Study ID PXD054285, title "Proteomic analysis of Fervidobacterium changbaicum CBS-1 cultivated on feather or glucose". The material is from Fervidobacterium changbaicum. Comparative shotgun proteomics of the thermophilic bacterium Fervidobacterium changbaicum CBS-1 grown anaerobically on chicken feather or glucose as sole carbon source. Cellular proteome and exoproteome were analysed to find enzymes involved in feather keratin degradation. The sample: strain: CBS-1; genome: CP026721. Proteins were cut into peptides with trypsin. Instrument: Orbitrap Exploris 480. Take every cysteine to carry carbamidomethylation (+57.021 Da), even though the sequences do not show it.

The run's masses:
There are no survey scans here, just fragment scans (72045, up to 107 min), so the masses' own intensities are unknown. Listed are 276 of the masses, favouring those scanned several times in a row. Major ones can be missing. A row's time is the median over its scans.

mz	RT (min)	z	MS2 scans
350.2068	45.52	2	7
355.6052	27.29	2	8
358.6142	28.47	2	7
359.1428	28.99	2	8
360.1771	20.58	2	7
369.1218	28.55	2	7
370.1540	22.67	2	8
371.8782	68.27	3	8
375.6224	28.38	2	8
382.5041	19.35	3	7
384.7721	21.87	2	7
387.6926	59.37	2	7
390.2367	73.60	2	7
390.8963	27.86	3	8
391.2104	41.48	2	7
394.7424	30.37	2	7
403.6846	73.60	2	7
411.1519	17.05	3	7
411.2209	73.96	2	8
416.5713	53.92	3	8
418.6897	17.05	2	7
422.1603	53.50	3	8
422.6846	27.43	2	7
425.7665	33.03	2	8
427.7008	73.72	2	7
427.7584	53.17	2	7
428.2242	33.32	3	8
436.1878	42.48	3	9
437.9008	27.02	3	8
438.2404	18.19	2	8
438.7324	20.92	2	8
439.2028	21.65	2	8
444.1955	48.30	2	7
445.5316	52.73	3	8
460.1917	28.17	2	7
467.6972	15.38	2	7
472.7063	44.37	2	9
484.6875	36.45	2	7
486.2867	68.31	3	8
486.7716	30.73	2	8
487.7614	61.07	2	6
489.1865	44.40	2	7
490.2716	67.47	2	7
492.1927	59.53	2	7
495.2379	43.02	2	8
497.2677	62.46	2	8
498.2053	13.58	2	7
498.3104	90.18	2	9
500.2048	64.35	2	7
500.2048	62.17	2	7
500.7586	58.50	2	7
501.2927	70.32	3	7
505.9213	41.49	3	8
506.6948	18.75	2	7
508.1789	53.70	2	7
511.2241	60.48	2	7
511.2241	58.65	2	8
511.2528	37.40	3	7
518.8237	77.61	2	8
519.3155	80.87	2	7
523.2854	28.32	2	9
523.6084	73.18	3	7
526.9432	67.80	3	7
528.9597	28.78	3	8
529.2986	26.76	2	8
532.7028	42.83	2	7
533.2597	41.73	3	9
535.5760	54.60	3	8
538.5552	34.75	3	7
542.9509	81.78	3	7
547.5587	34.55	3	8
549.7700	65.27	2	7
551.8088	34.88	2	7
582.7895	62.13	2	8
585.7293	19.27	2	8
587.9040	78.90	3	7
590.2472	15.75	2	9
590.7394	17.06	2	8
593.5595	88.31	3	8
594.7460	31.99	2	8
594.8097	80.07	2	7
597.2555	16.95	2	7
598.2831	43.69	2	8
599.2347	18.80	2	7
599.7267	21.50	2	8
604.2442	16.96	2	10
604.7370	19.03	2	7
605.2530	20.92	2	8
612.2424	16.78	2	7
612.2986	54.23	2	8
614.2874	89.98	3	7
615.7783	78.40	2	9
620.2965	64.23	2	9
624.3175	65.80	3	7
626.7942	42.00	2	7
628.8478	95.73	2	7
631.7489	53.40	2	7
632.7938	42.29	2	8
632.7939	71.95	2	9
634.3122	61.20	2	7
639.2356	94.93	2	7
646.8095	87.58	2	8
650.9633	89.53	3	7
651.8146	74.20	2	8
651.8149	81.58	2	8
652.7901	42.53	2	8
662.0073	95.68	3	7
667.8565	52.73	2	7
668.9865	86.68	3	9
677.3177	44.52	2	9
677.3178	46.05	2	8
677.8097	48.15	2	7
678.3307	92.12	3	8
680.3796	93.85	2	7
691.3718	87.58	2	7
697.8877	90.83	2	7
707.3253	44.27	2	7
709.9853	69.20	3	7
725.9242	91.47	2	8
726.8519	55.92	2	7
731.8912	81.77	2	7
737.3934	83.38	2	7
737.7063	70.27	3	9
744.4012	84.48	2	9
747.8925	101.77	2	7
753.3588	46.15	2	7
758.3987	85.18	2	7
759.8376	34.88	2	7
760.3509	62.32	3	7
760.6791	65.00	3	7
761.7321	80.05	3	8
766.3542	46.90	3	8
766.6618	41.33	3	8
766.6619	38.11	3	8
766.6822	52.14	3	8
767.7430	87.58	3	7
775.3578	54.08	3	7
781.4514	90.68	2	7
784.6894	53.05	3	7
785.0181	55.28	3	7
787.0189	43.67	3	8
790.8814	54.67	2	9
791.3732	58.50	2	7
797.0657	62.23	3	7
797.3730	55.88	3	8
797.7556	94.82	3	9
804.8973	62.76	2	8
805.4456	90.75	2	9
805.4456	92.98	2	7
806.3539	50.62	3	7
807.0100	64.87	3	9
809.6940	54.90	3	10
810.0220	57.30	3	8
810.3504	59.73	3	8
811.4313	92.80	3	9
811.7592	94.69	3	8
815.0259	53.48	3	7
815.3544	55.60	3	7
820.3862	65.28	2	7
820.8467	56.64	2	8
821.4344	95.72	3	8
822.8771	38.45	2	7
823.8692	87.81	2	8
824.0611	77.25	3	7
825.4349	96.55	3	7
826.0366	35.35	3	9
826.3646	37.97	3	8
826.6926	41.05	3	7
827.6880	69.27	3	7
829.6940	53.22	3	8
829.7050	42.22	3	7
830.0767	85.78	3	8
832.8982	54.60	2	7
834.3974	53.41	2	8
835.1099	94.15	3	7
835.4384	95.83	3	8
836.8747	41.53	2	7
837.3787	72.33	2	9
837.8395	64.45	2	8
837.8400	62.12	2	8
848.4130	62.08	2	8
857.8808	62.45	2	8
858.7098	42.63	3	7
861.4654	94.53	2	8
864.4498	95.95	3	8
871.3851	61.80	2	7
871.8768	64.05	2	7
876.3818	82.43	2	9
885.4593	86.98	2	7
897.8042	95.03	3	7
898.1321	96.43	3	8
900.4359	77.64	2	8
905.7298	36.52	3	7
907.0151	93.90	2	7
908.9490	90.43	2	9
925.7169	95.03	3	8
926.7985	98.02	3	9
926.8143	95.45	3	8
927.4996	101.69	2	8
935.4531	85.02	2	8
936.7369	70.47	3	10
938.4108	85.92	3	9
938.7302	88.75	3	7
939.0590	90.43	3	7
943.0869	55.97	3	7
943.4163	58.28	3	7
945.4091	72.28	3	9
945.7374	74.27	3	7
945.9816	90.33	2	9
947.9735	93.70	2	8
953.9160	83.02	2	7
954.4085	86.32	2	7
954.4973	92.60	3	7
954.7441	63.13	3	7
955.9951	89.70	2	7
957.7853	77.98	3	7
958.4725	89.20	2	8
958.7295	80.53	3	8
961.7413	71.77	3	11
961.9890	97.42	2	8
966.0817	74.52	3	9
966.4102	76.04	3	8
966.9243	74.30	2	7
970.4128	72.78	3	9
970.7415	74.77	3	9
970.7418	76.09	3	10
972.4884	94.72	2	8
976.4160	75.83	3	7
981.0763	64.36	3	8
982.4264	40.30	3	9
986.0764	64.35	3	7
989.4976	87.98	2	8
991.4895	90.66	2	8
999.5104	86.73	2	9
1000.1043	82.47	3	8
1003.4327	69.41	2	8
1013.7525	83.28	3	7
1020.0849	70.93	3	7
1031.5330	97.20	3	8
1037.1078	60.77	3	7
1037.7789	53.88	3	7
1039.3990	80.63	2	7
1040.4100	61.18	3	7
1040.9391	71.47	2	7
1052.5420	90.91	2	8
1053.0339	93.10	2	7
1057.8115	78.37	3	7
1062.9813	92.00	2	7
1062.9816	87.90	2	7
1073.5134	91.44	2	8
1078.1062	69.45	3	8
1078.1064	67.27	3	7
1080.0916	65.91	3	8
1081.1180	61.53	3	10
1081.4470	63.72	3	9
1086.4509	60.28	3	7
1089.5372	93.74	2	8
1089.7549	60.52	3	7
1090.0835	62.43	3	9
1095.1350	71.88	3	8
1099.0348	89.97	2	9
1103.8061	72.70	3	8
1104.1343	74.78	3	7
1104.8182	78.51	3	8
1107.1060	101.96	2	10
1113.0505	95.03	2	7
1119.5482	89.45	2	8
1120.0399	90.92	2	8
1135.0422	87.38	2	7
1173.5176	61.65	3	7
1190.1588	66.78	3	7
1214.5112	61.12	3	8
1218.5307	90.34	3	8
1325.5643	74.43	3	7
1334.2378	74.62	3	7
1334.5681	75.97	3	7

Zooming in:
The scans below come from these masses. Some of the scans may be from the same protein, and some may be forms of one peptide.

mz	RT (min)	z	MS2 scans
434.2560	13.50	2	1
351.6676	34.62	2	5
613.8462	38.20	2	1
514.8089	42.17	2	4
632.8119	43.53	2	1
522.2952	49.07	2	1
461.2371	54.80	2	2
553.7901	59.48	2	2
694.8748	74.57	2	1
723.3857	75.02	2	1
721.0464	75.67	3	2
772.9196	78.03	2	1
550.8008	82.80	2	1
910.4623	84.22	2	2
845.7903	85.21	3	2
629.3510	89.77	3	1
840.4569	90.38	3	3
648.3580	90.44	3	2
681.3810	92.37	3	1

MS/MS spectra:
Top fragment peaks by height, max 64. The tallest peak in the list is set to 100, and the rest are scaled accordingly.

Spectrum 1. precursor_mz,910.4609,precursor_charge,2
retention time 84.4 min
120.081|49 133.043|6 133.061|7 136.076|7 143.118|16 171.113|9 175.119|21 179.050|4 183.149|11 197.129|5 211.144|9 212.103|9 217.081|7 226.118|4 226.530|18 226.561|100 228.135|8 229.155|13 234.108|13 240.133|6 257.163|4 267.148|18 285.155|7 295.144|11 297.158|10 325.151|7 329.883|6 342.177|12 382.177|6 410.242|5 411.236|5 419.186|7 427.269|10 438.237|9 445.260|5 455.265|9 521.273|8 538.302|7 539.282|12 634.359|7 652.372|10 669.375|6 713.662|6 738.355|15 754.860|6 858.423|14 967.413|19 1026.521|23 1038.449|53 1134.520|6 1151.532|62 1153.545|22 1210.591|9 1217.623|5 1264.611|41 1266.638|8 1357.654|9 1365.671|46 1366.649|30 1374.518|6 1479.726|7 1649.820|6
Leading candidate: GIGNLTIIANDTAFEDR (99%)
Source protein: Acetate CoA-transferase subunit alpha (CBS1_00055, A0ABX5QPI7)
Fragment annotation: 120.08 -> imm. F, 143.12 -> a2, 171.11 -> b2, 175.12 -> y1, 217.08 -> DT internal, 228.14 -> b3, 285.16 -> IGN internal, 325.15 -> b4-NH3, 342.18 -> b4, 419.19 -> y3, 427.27 -> a5, 438.24 -> b5-NH3, 455.27 -> b5, 538.30 -> b6-H2O, 539.28 -> b6-NH3, 652.37 -> b7-NH3, 738.36 -> y6, 967.41 -> y8, 1038.45 -> y9, 1134.52 -> y10-NH3, 1151.53 -> y10, 1264.61 -> y11, 1365.67 -> y12, 1649.82 -> y15

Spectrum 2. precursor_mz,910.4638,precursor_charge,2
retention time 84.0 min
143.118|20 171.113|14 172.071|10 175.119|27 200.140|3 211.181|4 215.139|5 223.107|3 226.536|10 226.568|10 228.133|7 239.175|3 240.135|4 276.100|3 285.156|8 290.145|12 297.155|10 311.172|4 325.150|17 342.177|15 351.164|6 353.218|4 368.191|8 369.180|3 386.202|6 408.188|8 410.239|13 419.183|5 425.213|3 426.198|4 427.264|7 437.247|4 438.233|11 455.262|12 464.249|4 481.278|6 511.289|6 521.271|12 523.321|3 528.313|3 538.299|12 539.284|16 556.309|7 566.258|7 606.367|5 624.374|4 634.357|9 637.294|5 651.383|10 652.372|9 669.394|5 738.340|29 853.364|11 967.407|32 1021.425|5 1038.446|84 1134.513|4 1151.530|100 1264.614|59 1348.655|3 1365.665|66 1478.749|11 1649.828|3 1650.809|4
The same precursor as scan 1 and at about the same time. The peaks in common include scan 1's y1, y3, y6, y8, y9, y10, y11 and y12.
Leading candidate: GIGNLTIIANDTAFEDR (99%)
Source protein: Acetate CoA-transferase subunit alpha (CBS1_00055, A0ABX5QPI7)
Fragment annotation: 143.12 -> a2, 171.11 -> b2, 172.07 -> GN internal, 175.12 -> y1, 200.14 -> a3, 215.14 -> LT internal, 228.13 -> b3, 285.16 -> IGN internal, 290.15 -> y2, 325.15 -> b4-NH3, 342.18 -> b4, 386.20 -> GNLT internal, 419.18 -> y3, 427.26 -> a5, 437.25 -> b5-H2O, 438.23 -> b5-NH3, 455.26 -> b5, 528.31 -> a6, 538.30 -> b6-H2O, 539.28 -> b6-NH3, 556.31 -> b6, 566.26 -> y4, 637.29 -> y5, 651.38 -> b7-H2O, 652.37 -> b7-NH3, 669.39 -> b7, 738.34 -> y6, 853.36 -> y7, 967.41 -> y8, 1021.43 -> y9-NH3, 1038.45 -> y9, 1134.51 -> y10-NH3, 1151.53 -> y10, 1264.61 -> y11, 1365.67 -> y12, 1478.75 -> y13

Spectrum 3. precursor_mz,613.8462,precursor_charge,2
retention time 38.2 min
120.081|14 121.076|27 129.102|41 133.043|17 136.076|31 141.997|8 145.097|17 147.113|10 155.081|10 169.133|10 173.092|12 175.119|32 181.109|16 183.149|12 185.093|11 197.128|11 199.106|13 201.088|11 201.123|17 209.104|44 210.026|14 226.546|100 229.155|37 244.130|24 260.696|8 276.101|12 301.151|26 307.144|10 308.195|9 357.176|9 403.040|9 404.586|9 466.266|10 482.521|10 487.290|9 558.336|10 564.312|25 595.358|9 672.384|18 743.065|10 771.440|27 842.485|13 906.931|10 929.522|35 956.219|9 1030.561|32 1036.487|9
Leading candidate: VPTSAVNAAIQR (99%)
Source protein: GTPase Der (der, A0AAE5XBE9)
Fragment annotation: 169.13 -> a2, 175.12 -> y1, 197.13 -> b2, 357.18 -> PTSA internal, 558.34 -> y5, 564.31 -> y11 2+, 672.38 -> y6, 771.44 -> y7, 842.49 -> y8, 929.52 -> y9, 1030.56 -> y10

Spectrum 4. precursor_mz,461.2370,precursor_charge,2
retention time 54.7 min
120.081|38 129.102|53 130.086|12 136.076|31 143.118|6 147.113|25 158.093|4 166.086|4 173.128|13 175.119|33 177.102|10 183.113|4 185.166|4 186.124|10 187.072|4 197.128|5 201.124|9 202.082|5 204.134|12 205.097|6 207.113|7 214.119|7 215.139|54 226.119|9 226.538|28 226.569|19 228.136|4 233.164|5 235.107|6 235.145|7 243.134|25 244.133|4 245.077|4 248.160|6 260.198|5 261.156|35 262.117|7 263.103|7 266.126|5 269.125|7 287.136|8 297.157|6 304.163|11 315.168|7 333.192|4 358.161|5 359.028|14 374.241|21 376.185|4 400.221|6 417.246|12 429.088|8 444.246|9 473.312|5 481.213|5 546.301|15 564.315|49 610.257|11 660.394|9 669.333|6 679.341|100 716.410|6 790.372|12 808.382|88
Leading candidate: IEDFIER (99%)
Source protein: GTPase Der (der, A0AAE5XBE9)
Fragment annotation: 120.08 -> imm. F, 158.09 -> y1-NH3, 175.12 -> y1, 215.14 -> a2, 235.11 -> DF-CO internal, 243.13 -> b2, 245.08 -> ED internal, 263.10 -> DF internal, 287.14 -> y2-NH3, 304.16 -> y2, 358.16 -> b3, 376.19 -> DFI internal, 400.22 -> y3-NH3, 417.25 -> y3, 546.30 -> y4-H2O, 564.32 -> y4, 679.34 -> y5, 790.37 -> y6-H2O, 808.38 -> y6

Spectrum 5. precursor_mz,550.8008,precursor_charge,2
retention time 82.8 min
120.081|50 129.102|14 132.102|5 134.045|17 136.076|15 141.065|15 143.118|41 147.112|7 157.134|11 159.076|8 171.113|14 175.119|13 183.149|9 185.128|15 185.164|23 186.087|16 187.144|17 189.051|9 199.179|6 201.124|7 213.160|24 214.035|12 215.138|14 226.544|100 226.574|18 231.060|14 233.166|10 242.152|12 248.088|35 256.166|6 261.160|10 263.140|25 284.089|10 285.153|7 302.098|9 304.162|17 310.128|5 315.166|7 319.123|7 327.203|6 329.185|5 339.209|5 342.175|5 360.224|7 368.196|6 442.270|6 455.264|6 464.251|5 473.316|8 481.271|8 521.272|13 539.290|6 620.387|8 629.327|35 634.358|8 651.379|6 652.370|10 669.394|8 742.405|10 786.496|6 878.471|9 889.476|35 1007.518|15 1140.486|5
Relative to scan 1, this peptide measures about 719.32 Da lighter. Shared peaks include that scan's b2, b4 and b5. Shifted by that mass: scan 1's y8 to 248.09 (y2 here), y9 to 319.12 (y3 here).
Leading candidate: GIGNLTIIAND (99%)
Source protein: Acetate CoA-transferase subunit alpha (CBS1_00055, A0ABX5QPI7)
Fragment annotation: 134.05 -> y1, 143.12 -> a2, 171.11 -> b2, 231.06 -> y2-NH3, 248.09 -> y2, 285.15 -> IGN internal, 302.10 -> y3-NH3, 319.12 -> y3, 329.19 -> NLT internal, 342.18 -> b4, 442.27 -> NLTI internal, 455.26 -> b5, 651.38 -> b7-H2O, 652.37 -> b7-NH3, 669.39 -> b7, 742.41 -> y7-NH3

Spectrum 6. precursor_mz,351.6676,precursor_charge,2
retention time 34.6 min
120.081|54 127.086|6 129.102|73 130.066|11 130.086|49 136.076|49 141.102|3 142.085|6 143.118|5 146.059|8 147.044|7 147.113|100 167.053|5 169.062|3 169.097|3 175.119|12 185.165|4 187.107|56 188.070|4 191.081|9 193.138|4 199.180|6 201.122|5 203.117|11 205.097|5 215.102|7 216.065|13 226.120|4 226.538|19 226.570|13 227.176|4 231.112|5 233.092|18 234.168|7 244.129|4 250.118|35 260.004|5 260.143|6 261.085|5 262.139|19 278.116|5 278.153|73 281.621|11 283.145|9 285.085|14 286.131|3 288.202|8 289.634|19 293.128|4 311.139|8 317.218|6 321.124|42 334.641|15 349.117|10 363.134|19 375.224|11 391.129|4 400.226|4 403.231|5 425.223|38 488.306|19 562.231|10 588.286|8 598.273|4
Leading candidate: no reliable match

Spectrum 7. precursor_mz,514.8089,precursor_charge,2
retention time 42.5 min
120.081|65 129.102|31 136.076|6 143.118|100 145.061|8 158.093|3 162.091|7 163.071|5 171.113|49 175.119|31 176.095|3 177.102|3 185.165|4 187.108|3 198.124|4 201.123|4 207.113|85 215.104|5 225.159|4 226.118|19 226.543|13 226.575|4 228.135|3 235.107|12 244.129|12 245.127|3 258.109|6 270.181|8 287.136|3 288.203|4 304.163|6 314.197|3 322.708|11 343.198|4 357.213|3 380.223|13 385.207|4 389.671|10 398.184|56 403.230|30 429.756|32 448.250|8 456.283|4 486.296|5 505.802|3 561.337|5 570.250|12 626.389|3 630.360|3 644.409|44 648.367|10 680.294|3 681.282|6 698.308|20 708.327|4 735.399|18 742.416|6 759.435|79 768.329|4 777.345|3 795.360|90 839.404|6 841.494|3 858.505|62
Leading candidate: GIVDKIVER (99%)
Source protein: Acetate CoA-transferase subunit alpha (CBS1_00055, A0ABX5QPI7)
Fragment annotation: 143.12 -> a2, 158.09 -> y1-NH3, 171.11 -> b2, 175.12 -> y1, 187.11 -> VD-CO internal, 215.10 -> VD internal, 244.13 -> DK internal, 270.18 -> b3, 287.14 -> y2-NH3, 304.16 -> y2, 314.20 -> y5-NH3 2+, 322.71 -> y5 2+, 343.20 -> VDK internal, 357.21 -> a4, 380.22 -> y6 2+, 385.21 -> b4, 403.23 -> y3, 429.76 -> y7 2+, 456.28 -> IVDK internal, 486.30 -> y8 2+, 505.80 -> precursor-H2O 2+, 626.39 -> b6, 644.41 -> y5, 742.42 -> y6-NH3, 759.44 -> y6, 858.51 -> y7

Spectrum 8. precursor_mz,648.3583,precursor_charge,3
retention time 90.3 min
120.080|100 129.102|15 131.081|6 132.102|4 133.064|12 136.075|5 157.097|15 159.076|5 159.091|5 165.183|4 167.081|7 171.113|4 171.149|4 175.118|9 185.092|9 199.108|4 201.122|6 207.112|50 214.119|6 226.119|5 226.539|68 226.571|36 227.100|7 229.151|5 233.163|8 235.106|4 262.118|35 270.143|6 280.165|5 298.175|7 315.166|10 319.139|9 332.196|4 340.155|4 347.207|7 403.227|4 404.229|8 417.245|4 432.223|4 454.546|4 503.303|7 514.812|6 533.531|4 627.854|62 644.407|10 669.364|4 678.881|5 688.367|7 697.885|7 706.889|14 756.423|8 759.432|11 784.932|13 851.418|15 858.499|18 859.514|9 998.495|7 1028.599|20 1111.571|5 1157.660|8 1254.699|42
Relative to scan 7, the neutral mass is about 914.45 Da heavier. Shared peaks include that scan's y1, y3, y5, y6 and y7.
Leading candidate: GGFLGVGTPEGIVDKIVER (99%)
Source protein: Acetate CoA-transferase subunit alpha (CBS1_00055, A0ABX5QPI7)
Fragment annotation: 120.08 -> imm. F, 129.10 -> GV-CO internal, 131.08 -> GT-CO internal, 157.10 -> GV internal, 159.08 -> GT internal, 171.11 -> LG internal, 175.12 -> y1, 199.11 -> TP internal, 214.12 -> GVG internal, 227.10 -> PE internal, 262.12 -> b3, 315.17 -> GVGT internal, 403.23 -> y3, 404.23 -> a5, 432.22 -> b5, 514.81 -> y9 2+, 627.85 -> y11 2+, 644.41 -> y5, 697.89 -> y13-H2O 2+, 706.89 -> y13 2+, 756.42 -> y14 2+, 759.43 -> y6, 784.93 -> y15 2+, 858.50 -> y7, 1028.60 -> y9, 1157.66 -> y10, 1254.70 -> y11

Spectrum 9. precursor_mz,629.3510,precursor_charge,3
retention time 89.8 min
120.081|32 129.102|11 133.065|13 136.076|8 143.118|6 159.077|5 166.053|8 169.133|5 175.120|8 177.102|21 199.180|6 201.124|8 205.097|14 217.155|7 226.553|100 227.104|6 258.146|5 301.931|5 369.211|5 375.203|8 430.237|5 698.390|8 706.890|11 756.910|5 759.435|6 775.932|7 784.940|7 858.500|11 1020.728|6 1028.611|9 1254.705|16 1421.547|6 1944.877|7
Against scan 8, the neutral mass is about 57.02 Da lighter. Recurring here: that scan's y1, y6, y7, y9, y11, y13 2+ and y15 2+. Moved by the same mass: that scan's b3 to 205.10 (b2 here), b5 to 375.20 (b4 here).
Leading candidate: GFLGVGTPEGIVDKIVER (99%)
Source protein: Acetate CoA-transferase subunit alpha (CBS1_00055, A0ABX5QPI7)
Fragment annotation: 120.08 -> imm. F, 159.08 -> GT internal, 175.12 -> y1, 177.10 -> a2, 205.10 -> b2, 227.10 -> PE internal, 258.15 -> VGT internal, 375.20 -> b4, 706.89 -> y13 2+, 759.44 -> y6, 775.93 -> y15-H2O 2+, 784.94 -> y15 2+, 858.50 -> y7, 1028.61 -> y9, 1254.71 -> y11

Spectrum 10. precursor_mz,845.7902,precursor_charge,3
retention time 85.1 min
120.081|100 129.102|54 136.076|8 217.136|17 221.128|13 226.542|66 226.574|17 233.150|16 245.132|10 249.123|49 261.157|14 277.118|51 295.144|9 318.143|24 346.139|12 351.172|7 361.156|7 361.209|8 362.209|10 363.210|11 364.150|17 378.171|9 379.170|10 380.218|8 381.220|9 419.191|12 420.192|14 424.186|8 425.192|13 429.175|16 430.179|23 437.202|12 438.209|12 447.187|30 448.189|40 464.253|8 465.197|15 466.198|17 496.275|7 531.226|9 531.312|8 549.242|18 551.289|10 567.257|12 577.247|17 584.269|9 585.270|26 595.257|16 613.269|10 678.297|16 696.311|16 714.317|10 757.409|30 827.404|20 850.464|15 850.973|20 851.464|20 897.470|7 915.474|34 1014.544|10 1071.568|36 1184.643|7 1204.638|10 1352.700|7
Leading candidate: FIKPGSTIM[+15.9949]VGGFLGVGTPEGIVDK (90%)
Source protein: Acetate CoA-transferase subunit alpha (CBS1_00055, A0ABX5QPI7)
Fragment annotation: 120.08 -> imm. F, 129.10 -> y1-H2O, 261.16 -> b2, 361.16 -> M[+15.9949]VGG internal, 361.21 -> y3, 496.28 -> b9 2+, 531.31 -> y5, 757.41 -> y7, 897.47 -> y9-H2O, 915.47 -> y9, 1014.54 -> y10, 1071.57 -> y11, 1184.64 -> y12, 1204.64 -> b12

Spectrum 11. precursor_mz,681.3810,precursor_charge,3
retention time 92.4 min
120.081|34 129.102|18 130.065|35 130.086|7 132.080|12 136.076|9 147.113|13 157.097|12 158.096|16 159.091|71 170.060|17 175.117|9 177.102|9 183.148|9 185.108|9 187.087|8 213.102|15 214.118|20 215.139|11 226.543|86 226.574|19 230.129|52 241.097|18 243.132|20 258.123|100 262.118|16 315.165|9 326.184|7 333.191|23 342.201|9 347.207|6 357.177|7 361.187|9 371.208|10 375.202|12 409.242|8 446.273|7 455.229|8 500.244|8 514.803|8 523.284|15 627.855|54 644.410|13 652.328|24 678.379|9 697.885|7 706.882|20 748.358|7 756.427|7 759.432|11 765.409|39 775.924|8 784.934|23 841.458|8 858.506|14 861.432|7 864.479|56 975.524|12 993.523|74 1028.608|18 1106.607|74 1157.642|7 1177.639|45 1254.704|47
Against scan 8, this peptide measures about 99.07 Da heavier. Recurring here: that scan's y9, y9 2+, y10, y11, y11 2+, y13 2+, y14 2+ and y15 2+. Shifted by that mass: scan 8's b3 to 361.19 (b4 here).
Leading candidate: VGGFLGVGTPEGIVDKIVER (99%)
Source protein: Acetate CoA-transferase subunit alpha (CBS1_00055, A0ABX5QPI7)
Fragment annotation: 120.08 -> imm. F, 129.10 -> a2, 157.10 -> b2, 175.12 -> y1, 214.12 -> b3, 262.12 -> GGF internal, 315.17 -> GVGT internal, 333.19 -> a4, 342.20 -> IVE internal, 361.19 -> b4, 375.20 -> GGFL internal, 514.80 -> y9 2+, 627.86 -> y11 2+, 644.41 -> y5, 678.38 -> y12 2+, 697.89 -> y13-H2O 2+, 706.88 -> y13 2+, 756.43 -> y14 2+, 759.43 -> y6, 775.92 -> y15-H2O 2+, 784.93 -> y15 2+, 858.51 -> y7, 1028.61 -> y9, 1157.64 -> y10, 1254.70 -> y11

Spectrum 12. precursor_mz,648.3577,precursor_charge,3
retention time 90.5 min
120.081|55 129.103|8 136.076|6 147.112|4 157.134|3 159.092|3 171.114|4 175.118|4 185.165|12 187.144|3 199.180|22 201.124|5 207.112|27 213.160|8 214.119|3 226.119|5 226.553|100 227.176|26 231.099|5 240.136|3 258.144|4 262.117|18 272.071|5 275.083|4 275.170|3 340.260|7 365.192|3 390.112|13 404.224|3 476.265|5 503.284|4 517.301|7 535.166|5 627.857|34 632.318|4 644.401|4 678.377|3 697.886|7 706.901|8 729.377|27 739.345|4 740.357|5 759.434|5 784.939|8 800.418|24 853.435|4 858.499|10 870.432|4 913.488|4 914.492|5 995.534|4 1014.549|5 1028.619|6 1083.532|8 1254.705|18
The same precursor as scan 8 and at about the same time. Recurring here: scan 8's y5, y6, y7, y9, y11, y11 2+, y13 2+ and y15 2+.
Leading candidate: GGFLGVGTPEGIVDKIVER (99%)
Source protein: Acetate CoA-transferase subunit alpha (CBS1_00055, A0ABX5QPI7)
Fragment annotation: 120.08 -> imm. F, 175.12 -> y1, 214.12 -> GVG internal, 258.14 -> VGT internal, 262.12 -> b3, 627.86 -> y11 2+, 644.40 -> y5, 678.38 -> y12 2+, 697.89 -> y13-H2O 2+, 706.90 -> y13 2+, 759.43 -> y6, 784.94 -> y15 2+, 858.50 -> y7, 1028.62 -> y9, 1254.71 -> y11

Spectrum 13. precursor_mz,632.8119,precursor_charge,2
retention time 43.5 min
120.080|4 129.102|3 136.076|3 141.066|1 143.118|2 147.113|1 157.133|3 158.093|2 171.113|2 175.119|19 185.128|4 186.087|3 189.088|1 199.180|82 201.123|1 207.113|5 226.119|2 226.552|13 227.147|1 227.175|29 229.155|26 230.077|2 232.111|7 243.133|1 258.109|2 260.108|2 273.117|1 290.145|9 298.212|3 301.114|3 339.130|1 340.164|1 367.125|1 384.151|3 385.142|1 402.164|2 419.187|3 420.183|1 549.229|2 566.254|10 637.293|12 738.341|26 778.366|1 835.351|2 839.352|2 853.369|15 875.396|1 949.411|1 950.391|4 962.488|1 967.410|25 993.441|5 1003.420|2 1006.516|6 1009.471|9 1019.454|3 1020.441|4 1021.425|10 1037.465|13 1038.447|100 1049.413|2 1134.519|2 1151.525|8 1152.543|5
Relative to scan 1, this peptide measures about 555.30 Da lighter. The peaks in common include scan 1's y1, y3, y6, y8, y9 and y10.
Leading candidate: IIANDTAFEDR (99%)
Source protein: Acetate CoA-transferase subunit alpha (CBS1_00055, A0ABX5QPI7)
Fragment annotation: 120.08 -> imm. F, 157.13 -> IA-CO internal, 158.09 -> y1-NH3, 175.12 -> y1, 185.13 -> IA internal, 186.09 -> AN internal, 199.18 -> a2, 227.18 -> b2, 230.08 -> ND internal, 273.12 -> y2-NH3, 290.15 -> y2, 298.21 -> b3, 301.11 -> AND internal, 402.16 -> y3-NH3, 419.19 -> y3, 549.23 -> y4-NH3, 566.25 -> y4, 637.29 -> y5, 738.34 -> y6, 835.35 -> y7-H2O, 853.37 -> y7, 950.39 -> y8-NH3, 967.41 -> y8, 1020.44 -> y9-H2O, 1021.43 -> y9-NH3, 1038.45 -> y9, 1151.53 -> y10

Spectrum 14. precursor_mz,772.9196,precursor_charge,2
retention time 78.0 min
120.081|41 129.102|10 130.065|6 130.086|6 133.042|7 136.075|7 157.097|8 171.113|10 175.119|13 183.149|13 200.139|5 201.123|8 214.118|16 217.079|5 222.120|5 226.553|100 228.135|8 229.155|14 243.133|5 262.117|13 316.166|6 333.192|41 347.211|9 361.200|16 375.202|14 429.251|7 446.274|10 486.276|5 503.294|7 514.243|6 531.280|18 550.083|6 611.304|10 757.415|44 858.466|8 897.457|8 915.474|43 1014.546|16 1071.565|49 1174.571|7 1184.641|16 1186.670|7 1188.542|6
Against scan 11, this peptide measures about 497.30 Da lighter. The peaks in common include scan 11's b2 and b3. Shifted by that mass: scan 11's y11 to 757.42 (y7 here).
Leading candidate: VGGFLGVGTPEGIVDK (99%)
Source protein: Acetate CoA-transferase subunit alpha (CBS1_00055, A0ABX5QPI7)
Fragment annotation: 120.08 -> imm. F, 129.10 -> a2, 130.09 -> y1-NH3, 157.10 -> b2, 171.11 -> LG internal, 214.12 -> b3, 375.20 -> GGFL internal, 611.30 -> PEGIVD internal, 757.42 -> y7, 858.47 -> y8, 897.46 -> y9-H2O, 915.47 -> y9, 1014.55 -> y10, 1071.57 -> b12, 1184.64 -> b13

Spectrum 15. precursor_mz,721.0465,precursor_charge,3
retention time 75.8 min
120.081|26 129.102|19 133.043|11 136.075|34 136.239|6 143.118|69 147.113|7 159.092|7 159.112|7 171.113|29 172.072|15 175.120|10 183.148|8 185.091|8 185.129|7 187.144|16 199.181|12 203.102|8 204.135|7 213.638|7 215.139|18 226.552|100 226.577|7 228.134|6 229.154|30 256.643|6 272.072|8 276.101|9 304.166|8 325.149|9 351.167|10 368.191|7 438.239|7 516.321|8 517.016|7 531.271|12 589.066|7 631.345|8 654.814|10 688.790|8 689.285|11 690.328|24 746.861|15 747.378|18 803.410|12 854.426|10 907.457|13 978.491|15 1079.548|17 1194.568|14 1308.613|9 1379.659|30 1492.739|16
Relative to scan 2, this peptide measures about 341.20 Da heavier. Recurring here: scan 2's b2 and b3. Shifted by that mass: scan 2's y1 to 516.32 (y5 here), y2 to 631.35 (y6 here), y4 to 907.46 (y8 here), y5 to 978.49 (y9 here), y6 to 1079.55 (y10 here).
Leading candidate: GIGNLTIIANDTAFEDRGVGK (99%)
Source protein: Acetate CoA-transferase subunit alpha (CBS1_00055, A0ABX5QPI7)
Fragment annotation: 120.08 -> imm. F, 129.10 -> y1-H2O, 143.12 -> a2, 147.11 -> y1, 171.11 -> b2, 172.07 -> GN internal, 185.13 -> IA internal, 187.14 -> LT-CO internal, 204.14 -> y2, 215.14 -> LT internal, 228.13 -> b3, 325.15 -> b4-NH3, 438.24 -> b5-NH3, 516.32 -> y5, 531.27 -> y10-H2O 2+, 631.35 -> y6, 654.81 -> y12 2+, 690.33 -> y13 2+, 746.86 -> y14 2+, 803.41 -> y15 2+, 907.46 -> y8, 978.49 -> y9, 1079.55 -> y10, 1194.57 -> y11, 1308.61 -> y12, 1379.66 -> y13, 1492.74 -> y14

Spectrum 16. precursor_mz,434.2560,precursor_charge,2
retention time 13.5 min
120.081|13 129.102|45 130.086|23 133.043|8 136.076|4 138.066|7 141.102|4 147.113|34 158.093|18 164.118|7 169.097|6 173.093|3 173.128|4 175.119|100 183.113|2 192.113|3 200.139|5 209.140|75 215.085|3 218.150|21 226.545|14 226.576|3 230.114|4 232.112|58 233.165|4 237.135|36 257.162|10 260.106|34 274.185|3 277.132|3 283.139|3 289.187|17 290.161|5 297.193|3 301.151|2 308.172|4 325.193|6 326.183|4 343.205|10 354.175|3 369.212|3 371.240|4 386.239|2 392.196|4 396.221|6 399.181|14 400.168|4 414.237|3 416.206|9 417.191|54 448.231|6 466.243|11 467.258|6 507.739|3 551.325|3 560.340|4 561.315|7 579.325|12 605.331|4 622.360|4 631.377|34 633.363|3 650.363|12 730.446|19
Leading candidate: KAEIHAAK (55%); KAEIAHAK (15%)
The peaks leave doubt about the order of one residue pair.
Fragment annotation under the best match: 129.10 -> y1-H2O, 130.09 -> y1-NH3, 147.11 -> y1, 183.11 -> b2-NH3, 200.14 -> b2, 218.15 -> y2, 289.19 -> y3, 561.32 -> b5-H2O, 579.33 -> b5, 650.36 -> b6

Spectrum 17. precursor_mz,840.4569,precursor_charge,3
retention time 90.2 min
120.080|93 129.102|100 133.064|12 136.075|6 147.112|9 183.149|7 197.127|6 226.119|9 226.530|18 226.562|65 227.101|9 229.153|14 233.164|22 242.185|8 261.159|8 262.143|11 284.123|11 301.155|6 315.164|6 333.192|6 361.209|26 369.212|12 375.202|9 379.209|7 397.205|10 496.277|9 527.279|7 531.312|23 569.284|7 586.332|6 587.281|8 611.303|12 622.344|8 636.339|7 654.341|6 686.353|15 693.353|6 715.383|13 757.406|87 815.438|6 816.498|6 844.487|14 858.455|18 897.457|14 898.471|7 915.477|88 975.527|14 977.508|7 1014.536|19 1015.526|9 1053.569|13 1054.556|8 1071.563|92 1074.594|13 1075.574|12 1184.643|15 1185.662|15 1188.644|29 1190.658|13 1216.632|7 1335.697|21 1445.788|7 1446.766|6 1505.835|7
Against scan 10, the neutral mass is about 16.00 Da lighter. The peaks in common include scan 10's b2, y3, y5, y7, y9, y10, y11 and y12. Shifted by that mass: scan 10's b12 to 1188.64.
Leading candidate: FIKPGSTIMVGGFLGVGTPEGIVDK (99%)
Source protein: Acetate CoA-transferase subunit alpha (CBS1_00055, A0ABX5QPI7)
Fragment annotation: 120.08 -> imm. F, 129.10 -> y1-H2O, 147.11 -> y1, 227.10 -> PE internal, 233.16 -> a2, 242.19 -> IK internal, 261.16 -> b2, 262.14 -> y2, 284.12 -> PEG internal, 315.16 -> GVGT internal, 361.21 -> y3, 375.20 -> GGFL internal, 379.21 -> y7 2+, 397.21 -> PEGI internal, 496.28 -> PEGIV internal, 527.28 -> y11-H2O 2+, 531.31 -> y5, 587.28 -> PGSTIM internal, 611.30 -> PEGIVD internal, 686.35 -> y14-NH3 2+, 757.41 -> y7, 816.50 -> a8, 844.49 -> b8, 858.46 -> y8, 897.46 -> y9-H2O, 915.48 -> y9, 975.53 -> b9, 1014.54 -> y10, 1053.57 -> y11-H2O, 1054.56 -> y11-NH3, 1071.56 -> y11, 1074.59 -> b10, 1184.64 -> y12, 1188.64 -> b12, 1335.70 -> b13, 1445.79 -> y15, 1505.84 -> b15

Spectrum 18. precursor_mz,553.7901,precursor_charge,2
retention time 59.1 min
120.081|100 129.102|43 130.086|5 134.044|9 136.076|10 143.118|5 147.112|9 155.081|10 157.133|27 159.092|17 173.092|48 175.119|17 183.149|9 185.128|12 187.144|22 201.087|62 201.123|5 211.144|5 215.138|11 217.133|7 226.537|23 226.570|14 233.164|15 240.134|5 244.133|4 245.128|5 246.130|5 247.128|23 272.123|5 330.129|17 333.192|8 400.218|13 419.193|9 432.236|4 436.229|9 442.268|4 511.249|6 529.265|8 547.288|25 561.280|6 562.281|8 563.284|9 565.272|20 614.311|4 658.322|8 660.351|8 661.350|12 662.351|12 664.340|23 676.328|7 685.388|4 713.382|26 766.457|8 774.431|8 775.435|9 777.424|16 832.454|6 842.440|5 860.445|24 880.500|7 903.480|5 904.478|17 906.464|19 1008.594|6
Leading candidate: TVELTTEWK (90%)
Fragment annotation: 129.10 -> y1-H2O, 130.09 -> y1-NH3, 147.11 -> y1, 159.09 -> imm. W, 201.12 -> b2, 333.19 -> y2, 563.28 -> y4, 664.34 -> y5, 777.42 -> y6, 906.46 -> y7

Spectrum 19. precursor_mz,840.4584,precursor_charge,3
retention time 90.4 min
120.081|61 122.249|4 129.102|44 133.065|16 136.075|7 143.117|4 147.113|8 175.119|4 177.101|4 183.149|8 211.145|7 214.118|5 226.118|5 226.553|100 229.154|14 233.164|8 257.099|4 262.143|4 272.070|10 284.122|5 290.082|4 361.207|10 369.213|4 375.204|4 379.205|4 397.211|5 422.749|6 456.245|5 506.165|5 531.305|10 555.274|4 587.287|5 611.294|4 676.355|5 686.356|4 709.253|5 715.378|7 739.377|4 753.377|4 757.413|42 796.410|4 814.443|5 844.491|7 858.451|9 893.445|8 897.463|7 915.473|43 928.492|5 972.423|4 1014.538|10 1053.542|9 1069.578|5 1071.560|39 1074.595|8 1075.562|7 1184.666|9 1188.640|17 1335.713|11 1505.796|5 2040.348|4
Same precursor as scan 17 and at about the same time. Recurring here: that scan's y5, y7, y7 2+, y8, y9, y10, y11 and y12.
Leading candidate: FIKPGSTIMVGGFLGVGTPEGIVDK (99%)
Source protein: Acetate CoA-transferase subunit alpha (CBS1_00055, A0ABX5QPI7)
Fragment annotation: 120.08 -> imm. F, 129.10 -> y1-H2O, 147.11 -> y1, 214.12 -> VGG internal, 233.16 -> a2, 262.14 -> y2, 284.12 -> PEG internal, 361.21 -> y3, 375.20 -> GGFL internal, 379.21 -> y7 2+, 422.75 -> b8 2+, 456.25 -> PGSTI internal, 531.31 -> y5, 587.29 -> PGSTIM internal, 686.36 -> y14-NH3 2+, 757.41 -> y7, 844.49 -> b8, 858.45 -> y8, 897.46 -> y9-H2O, 915.47 -> y9, 1014.54 -> y10, 1053.54 -> y11-H2O, 1071.56 -> y11, 1074.60 -> b10, 1184.67 -> y12, 1188.64 -> b12, 1335.71 -> b13, 1505.80 -> b15

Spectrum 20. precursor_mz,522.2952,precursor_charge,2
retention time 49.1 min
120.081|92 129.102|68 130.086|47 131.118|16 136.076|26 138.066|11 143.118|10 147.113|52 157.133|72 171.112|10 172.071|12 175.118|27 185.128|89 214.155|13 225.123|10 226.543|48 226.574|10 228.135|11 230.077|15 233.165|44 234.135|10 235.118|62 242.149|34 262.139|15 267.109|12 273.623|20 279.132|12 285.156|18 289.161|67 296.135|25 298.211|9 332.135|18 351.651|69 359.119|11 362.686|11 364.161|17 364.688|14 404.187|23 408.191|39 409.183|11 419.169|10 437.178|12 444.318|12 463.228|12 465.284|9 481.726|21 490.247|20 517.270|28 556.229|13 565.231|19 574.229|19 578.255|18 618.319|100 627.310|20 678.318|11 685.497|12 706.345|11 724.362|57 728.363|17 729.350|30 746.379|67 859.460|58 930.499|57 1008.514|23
Leading candidate: IALQTLDGGR (99%)
Source protein: Acyl-CoA dehydrogenase (CBS1_03260, A0ABX5QQY5)
Fragment annotation: 157.13 -> a2, 175.12 -> y1, 185.13 -> b2, 230.08 -> DGG internal, 289.16 -> y3, 298.21 -> b3, 364.69 -> y7-H2O 2+, 404.19 -> y4, 517.27 -> y5, 618.32 -> y6, 728.36 -> y7-H2O, 729.35 -> y7-NH3, 746.38 -> y7, 859.46 -> y8, 930.50 -> y9

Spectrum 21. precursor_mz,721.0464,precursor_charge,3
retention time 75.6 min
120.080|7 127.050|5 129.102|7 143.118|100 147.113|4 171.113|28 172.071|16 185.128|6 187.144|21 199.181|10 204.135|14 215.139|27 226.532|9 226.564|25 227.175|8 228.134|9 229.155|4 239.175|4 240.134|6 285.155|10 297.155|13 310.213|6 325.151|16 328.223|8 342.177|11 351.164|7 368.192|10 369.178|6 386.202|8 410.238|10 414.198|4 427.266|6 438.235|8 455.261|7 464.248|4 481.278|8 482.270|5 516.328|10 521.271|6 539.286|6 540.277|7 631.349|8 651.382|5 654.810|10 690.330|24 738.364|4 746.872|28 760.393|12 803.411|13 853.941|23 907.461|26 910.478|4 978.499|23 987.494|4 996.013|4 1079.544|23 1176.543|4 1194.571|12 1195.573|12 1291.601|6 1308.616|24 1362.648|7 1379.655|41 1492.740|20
The same precursor as scan 15 and at about the same time. The peaks in common include that scan's y11, y12, y12 2+, y13, y13 2+, y14, y14 2+ and y15 2+.
Leading candidate: GIGNLTIIANDTAFEDRGVGK (99%)
Source protein: Acetate CoA-transferase subunit alpha (CBS1_00055, A0ABX5QPI7)
Fragment annotation: 120.08 -> imm. F, 129.10 -> y1-H2O, 143.12 -> a2, 147.11 -> y1, 171.11 -> b2, 172.07 -> GN internal, 185.13 -> IA internal, 187.14 -> LT-CO internal, 199.18 -> II-CO internal, 204.14 -> y2, 215.14 -> LT internal, 227.18 -> II internal, 228.13 -> b3, 285.16 -> IGN internal, 310.21 -> LTI-H2O internal, 325.15 -> b4-NH3, 328.22 -> LTI internal, 342.18 -> b4, 386.20 -> GNLT internal, 414.20 -> IAND internal, 427.27 -> a5, 438.24 -> b5-NH3, 455.26 -> b5, 516.33 -> y5, 539.29 -> b6-NH3, 540.28 -> y10 2+, 631.35 -> y6, 651.38 -> b7-H2O, 654.81 -> y12 2+, 690.33 -> y13 2+, 738.36 -> y14-NH3 2+, 746.87 -> y14 2+, 760.39 -> y7, 803.41 -> y15 2+, 853.94 -> y16 2+, 907.46 -> y8, 910.48 -> y17 2+, 978.50 -> y9, 987.49 -> y19-NH3 2+, 996.01 -> y19 2+, 1079.54 -> y10, 1194.57 -> y11, 1195.57 -> y11 13C, 1291.60 -> y12-NH3, 1308.62 -> y12, 1379.66 -> y13, 1492.74 -> y14

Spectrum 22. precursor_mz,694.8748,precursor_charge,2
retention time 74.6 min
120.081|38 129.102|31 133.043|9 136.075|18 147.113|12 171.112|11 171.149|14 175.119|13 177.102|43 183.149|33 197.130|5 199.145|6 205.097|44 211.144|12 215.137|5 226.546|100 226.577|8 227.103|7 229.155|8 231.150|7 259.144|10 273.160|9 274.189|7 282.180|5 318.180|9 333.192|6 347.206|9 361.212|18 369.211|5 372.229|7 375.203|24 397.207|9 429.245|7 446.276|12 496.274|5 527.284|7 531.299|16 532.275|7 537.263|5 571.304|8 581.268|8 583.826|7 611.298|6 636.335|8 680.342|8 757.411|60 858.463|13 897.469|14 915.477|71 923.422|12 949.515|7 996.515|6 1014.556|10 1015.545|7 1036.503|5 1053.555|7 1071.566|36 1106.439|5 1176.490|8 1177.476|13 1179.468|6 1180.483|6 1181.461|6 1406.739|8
Relative to scan 14, this peptide measures about 156.09 Da lighter. Shared peaks include that scan's y7, y8, y9 and y10.
Leading candidate: GFLGVGTPEGIVDK (99%)
Source protein: Acetate CoA-transferase subunit alpha (CBS1_00055, A0ABX5QPI7)
Fragment annotation: 120.08 -> imm. F, 129.10 -> y1-H2O, 147.11 -> y1, 171.11 -> LG internal, 177.10 -> a2, 205.10 -> b2, 227.10 -> PE internal, 318.18 -> b3, 347.21 -> a4, 361.21 -> y3, 375.20 -> b4, 397.21 -> PEGI internal, 496.27 -> PEGIV internal, 527.28 -> y11-H2O 2+, 531.30 -> b6, 583.83 -> y12-H2O 2+, 757.41 -> y7, 858.46 -> y8, 897.47 -> y9-H2O, 915.48 -> y9, 1014.56 -> y10, 1053.56 -> y11-H2O, 1071.57 -> y11

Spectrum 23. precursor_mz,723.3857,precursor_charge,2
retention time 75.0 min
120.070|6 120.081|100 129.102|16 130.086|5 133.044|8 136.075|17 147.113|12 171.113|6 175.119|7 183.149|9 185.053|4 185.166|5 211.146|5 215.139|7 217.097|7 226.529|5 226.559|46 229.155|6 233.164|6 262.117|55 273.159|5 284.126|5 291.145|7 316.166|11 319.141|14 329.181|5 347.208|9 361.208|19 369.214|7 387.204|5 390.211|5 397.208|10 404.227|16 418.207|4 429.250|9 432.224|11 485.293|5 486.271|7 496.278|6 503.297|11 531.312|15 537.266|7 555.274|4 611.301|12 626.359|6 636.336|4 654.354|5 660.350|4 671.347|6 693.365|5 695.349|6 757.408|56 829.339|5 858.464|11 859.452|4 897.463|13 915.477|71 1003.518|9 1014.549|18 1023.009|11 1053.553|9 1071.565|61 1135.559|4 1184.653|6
Against scan 22, the neutral mass is about 57.02 Da heavier. Recurring here: scan 22's y1, y3, y7, y8, y9, y10 and y11. Moved by the same mass: scan 22's b2 to 262.12 (b3 here), b4 to 432.22 (b5 here).
Leading candidate: GGFLGVGTPEGIVDK (99%)
Source protein: Acetate CoA-transferase subunit alpha (CBS1_00055, A0ABX5QPI7)
Fragment annotation: 120.08 -> imm. F, 129.10 -> y1-H2O, 130.09 -> y1-NH3, 147.11 -> y1, 171.11 -> LG internal, 262.12 -> b3, 284.13 -> PEG internal, 361.21 -> y3, 397.21 -> PEGI internal, 404.23 -> a5, 432.22 -> b5, 496.28 -> PEGIV internal, 531.31 -> y5, 611.30 -> PEGIVD internal, 660.35 -> y6, 671.35 -> b8-H2O, 757.41 -> y7, 858.46 -> y8, 915.48 -> y9, 1014.55 -> y10, 1053.55 -> y11-H2O, 1071.57 -> y11

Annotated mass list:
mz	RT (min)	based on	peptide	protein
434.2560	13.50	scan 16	KAEIHAAK (uncertain)	-
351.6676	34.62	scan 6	no label	-
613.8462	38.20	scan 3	VPTSAVNAAIQR	der
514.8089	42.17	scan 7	GIVDKIVER	Acetate CoA-transferase subunit alpha (A0ABX5QPI7)
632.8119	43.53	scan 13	IIANDTAFEDR	Acetate CoA-transferase subunit alpha (A0ABX5QPI7)
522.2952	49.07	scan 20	IALQTLDGGR	Acyl-CoA dehydrogenase (A0ABX5QQY5)
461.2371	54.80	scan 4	IEDFIER	der
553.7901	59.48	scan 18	TVELTTEWK	-
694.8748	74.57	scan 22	GFLGVGTPEGIVDK	Acetate CoA-transferase subunit alpha (A0ABX5QPI7)
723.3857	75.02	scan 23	GGFLGVGTPEGIVDK	Acetate CoA-transferase subunit alpha (A0ABX5QPI7)
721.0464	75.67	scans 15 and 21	GIGNLTIIANDTAFEDRGVGK	Acetate CoA-transferase subunit alpha (A0ABX5QPI7)
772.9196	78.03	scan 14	VGGFLGVGTPEGIVDK	Acetate CoA-transferase subunit alpha (A0ABX5QPI7)
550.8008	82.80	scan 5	GIGNLTIIAND	Acetate CoA-transferase subunit alpha (A0ABX5QPI7)
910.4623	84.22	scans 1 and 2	GIGNLTIIANDTAFEDR	Acetate CoA-transferase subunit alpha (A0ABX5QPI7)
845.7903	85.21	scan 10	FIKPGSTIM[+15.9949]VGGFLGVGTPEGIVDK	Acetate CoA-transferase subunit alpha (A0ABX5QPI7)
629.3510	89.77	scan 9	GFLGVGTPEGIVDKIVER	Acetate CoA-transferase subunit alpha (A0ABX5QPI7)
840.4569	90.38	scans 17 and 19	FIKPGSTIMVGGFLGVGTPEGIVDK	Acetate CoA-transferase subunit alpha (A0ABX5QPI7)
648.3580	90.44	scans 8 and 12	GGFLGVGTPEGIVDKIVER	Acetate CoA-transferase subunit alpha (A0ABX5QPI7)
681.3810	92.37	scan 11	VGGFLGVGTPEGIVDKIVER	Acetate CoA-transferase subunit alpha (A0ABX5QPI7)

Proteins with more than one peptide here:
- Scans 1, 2, 5, 7, 8, 9, 10, 11, 12, 13, 14, 15, 17, 19, 21, 22 and 23: 12 peptides of Acetate CoA-transferase subunit alpha (CBS1_00055, A0ABX5QPI7). These scans cover residues 12-61 of its 218 residues.
- Scans 3 and 4: 2 peptides of GTPase Der (der, A0AAE5XBE9). These scans cover residues 270-276 and 385-396 of its 461 residues.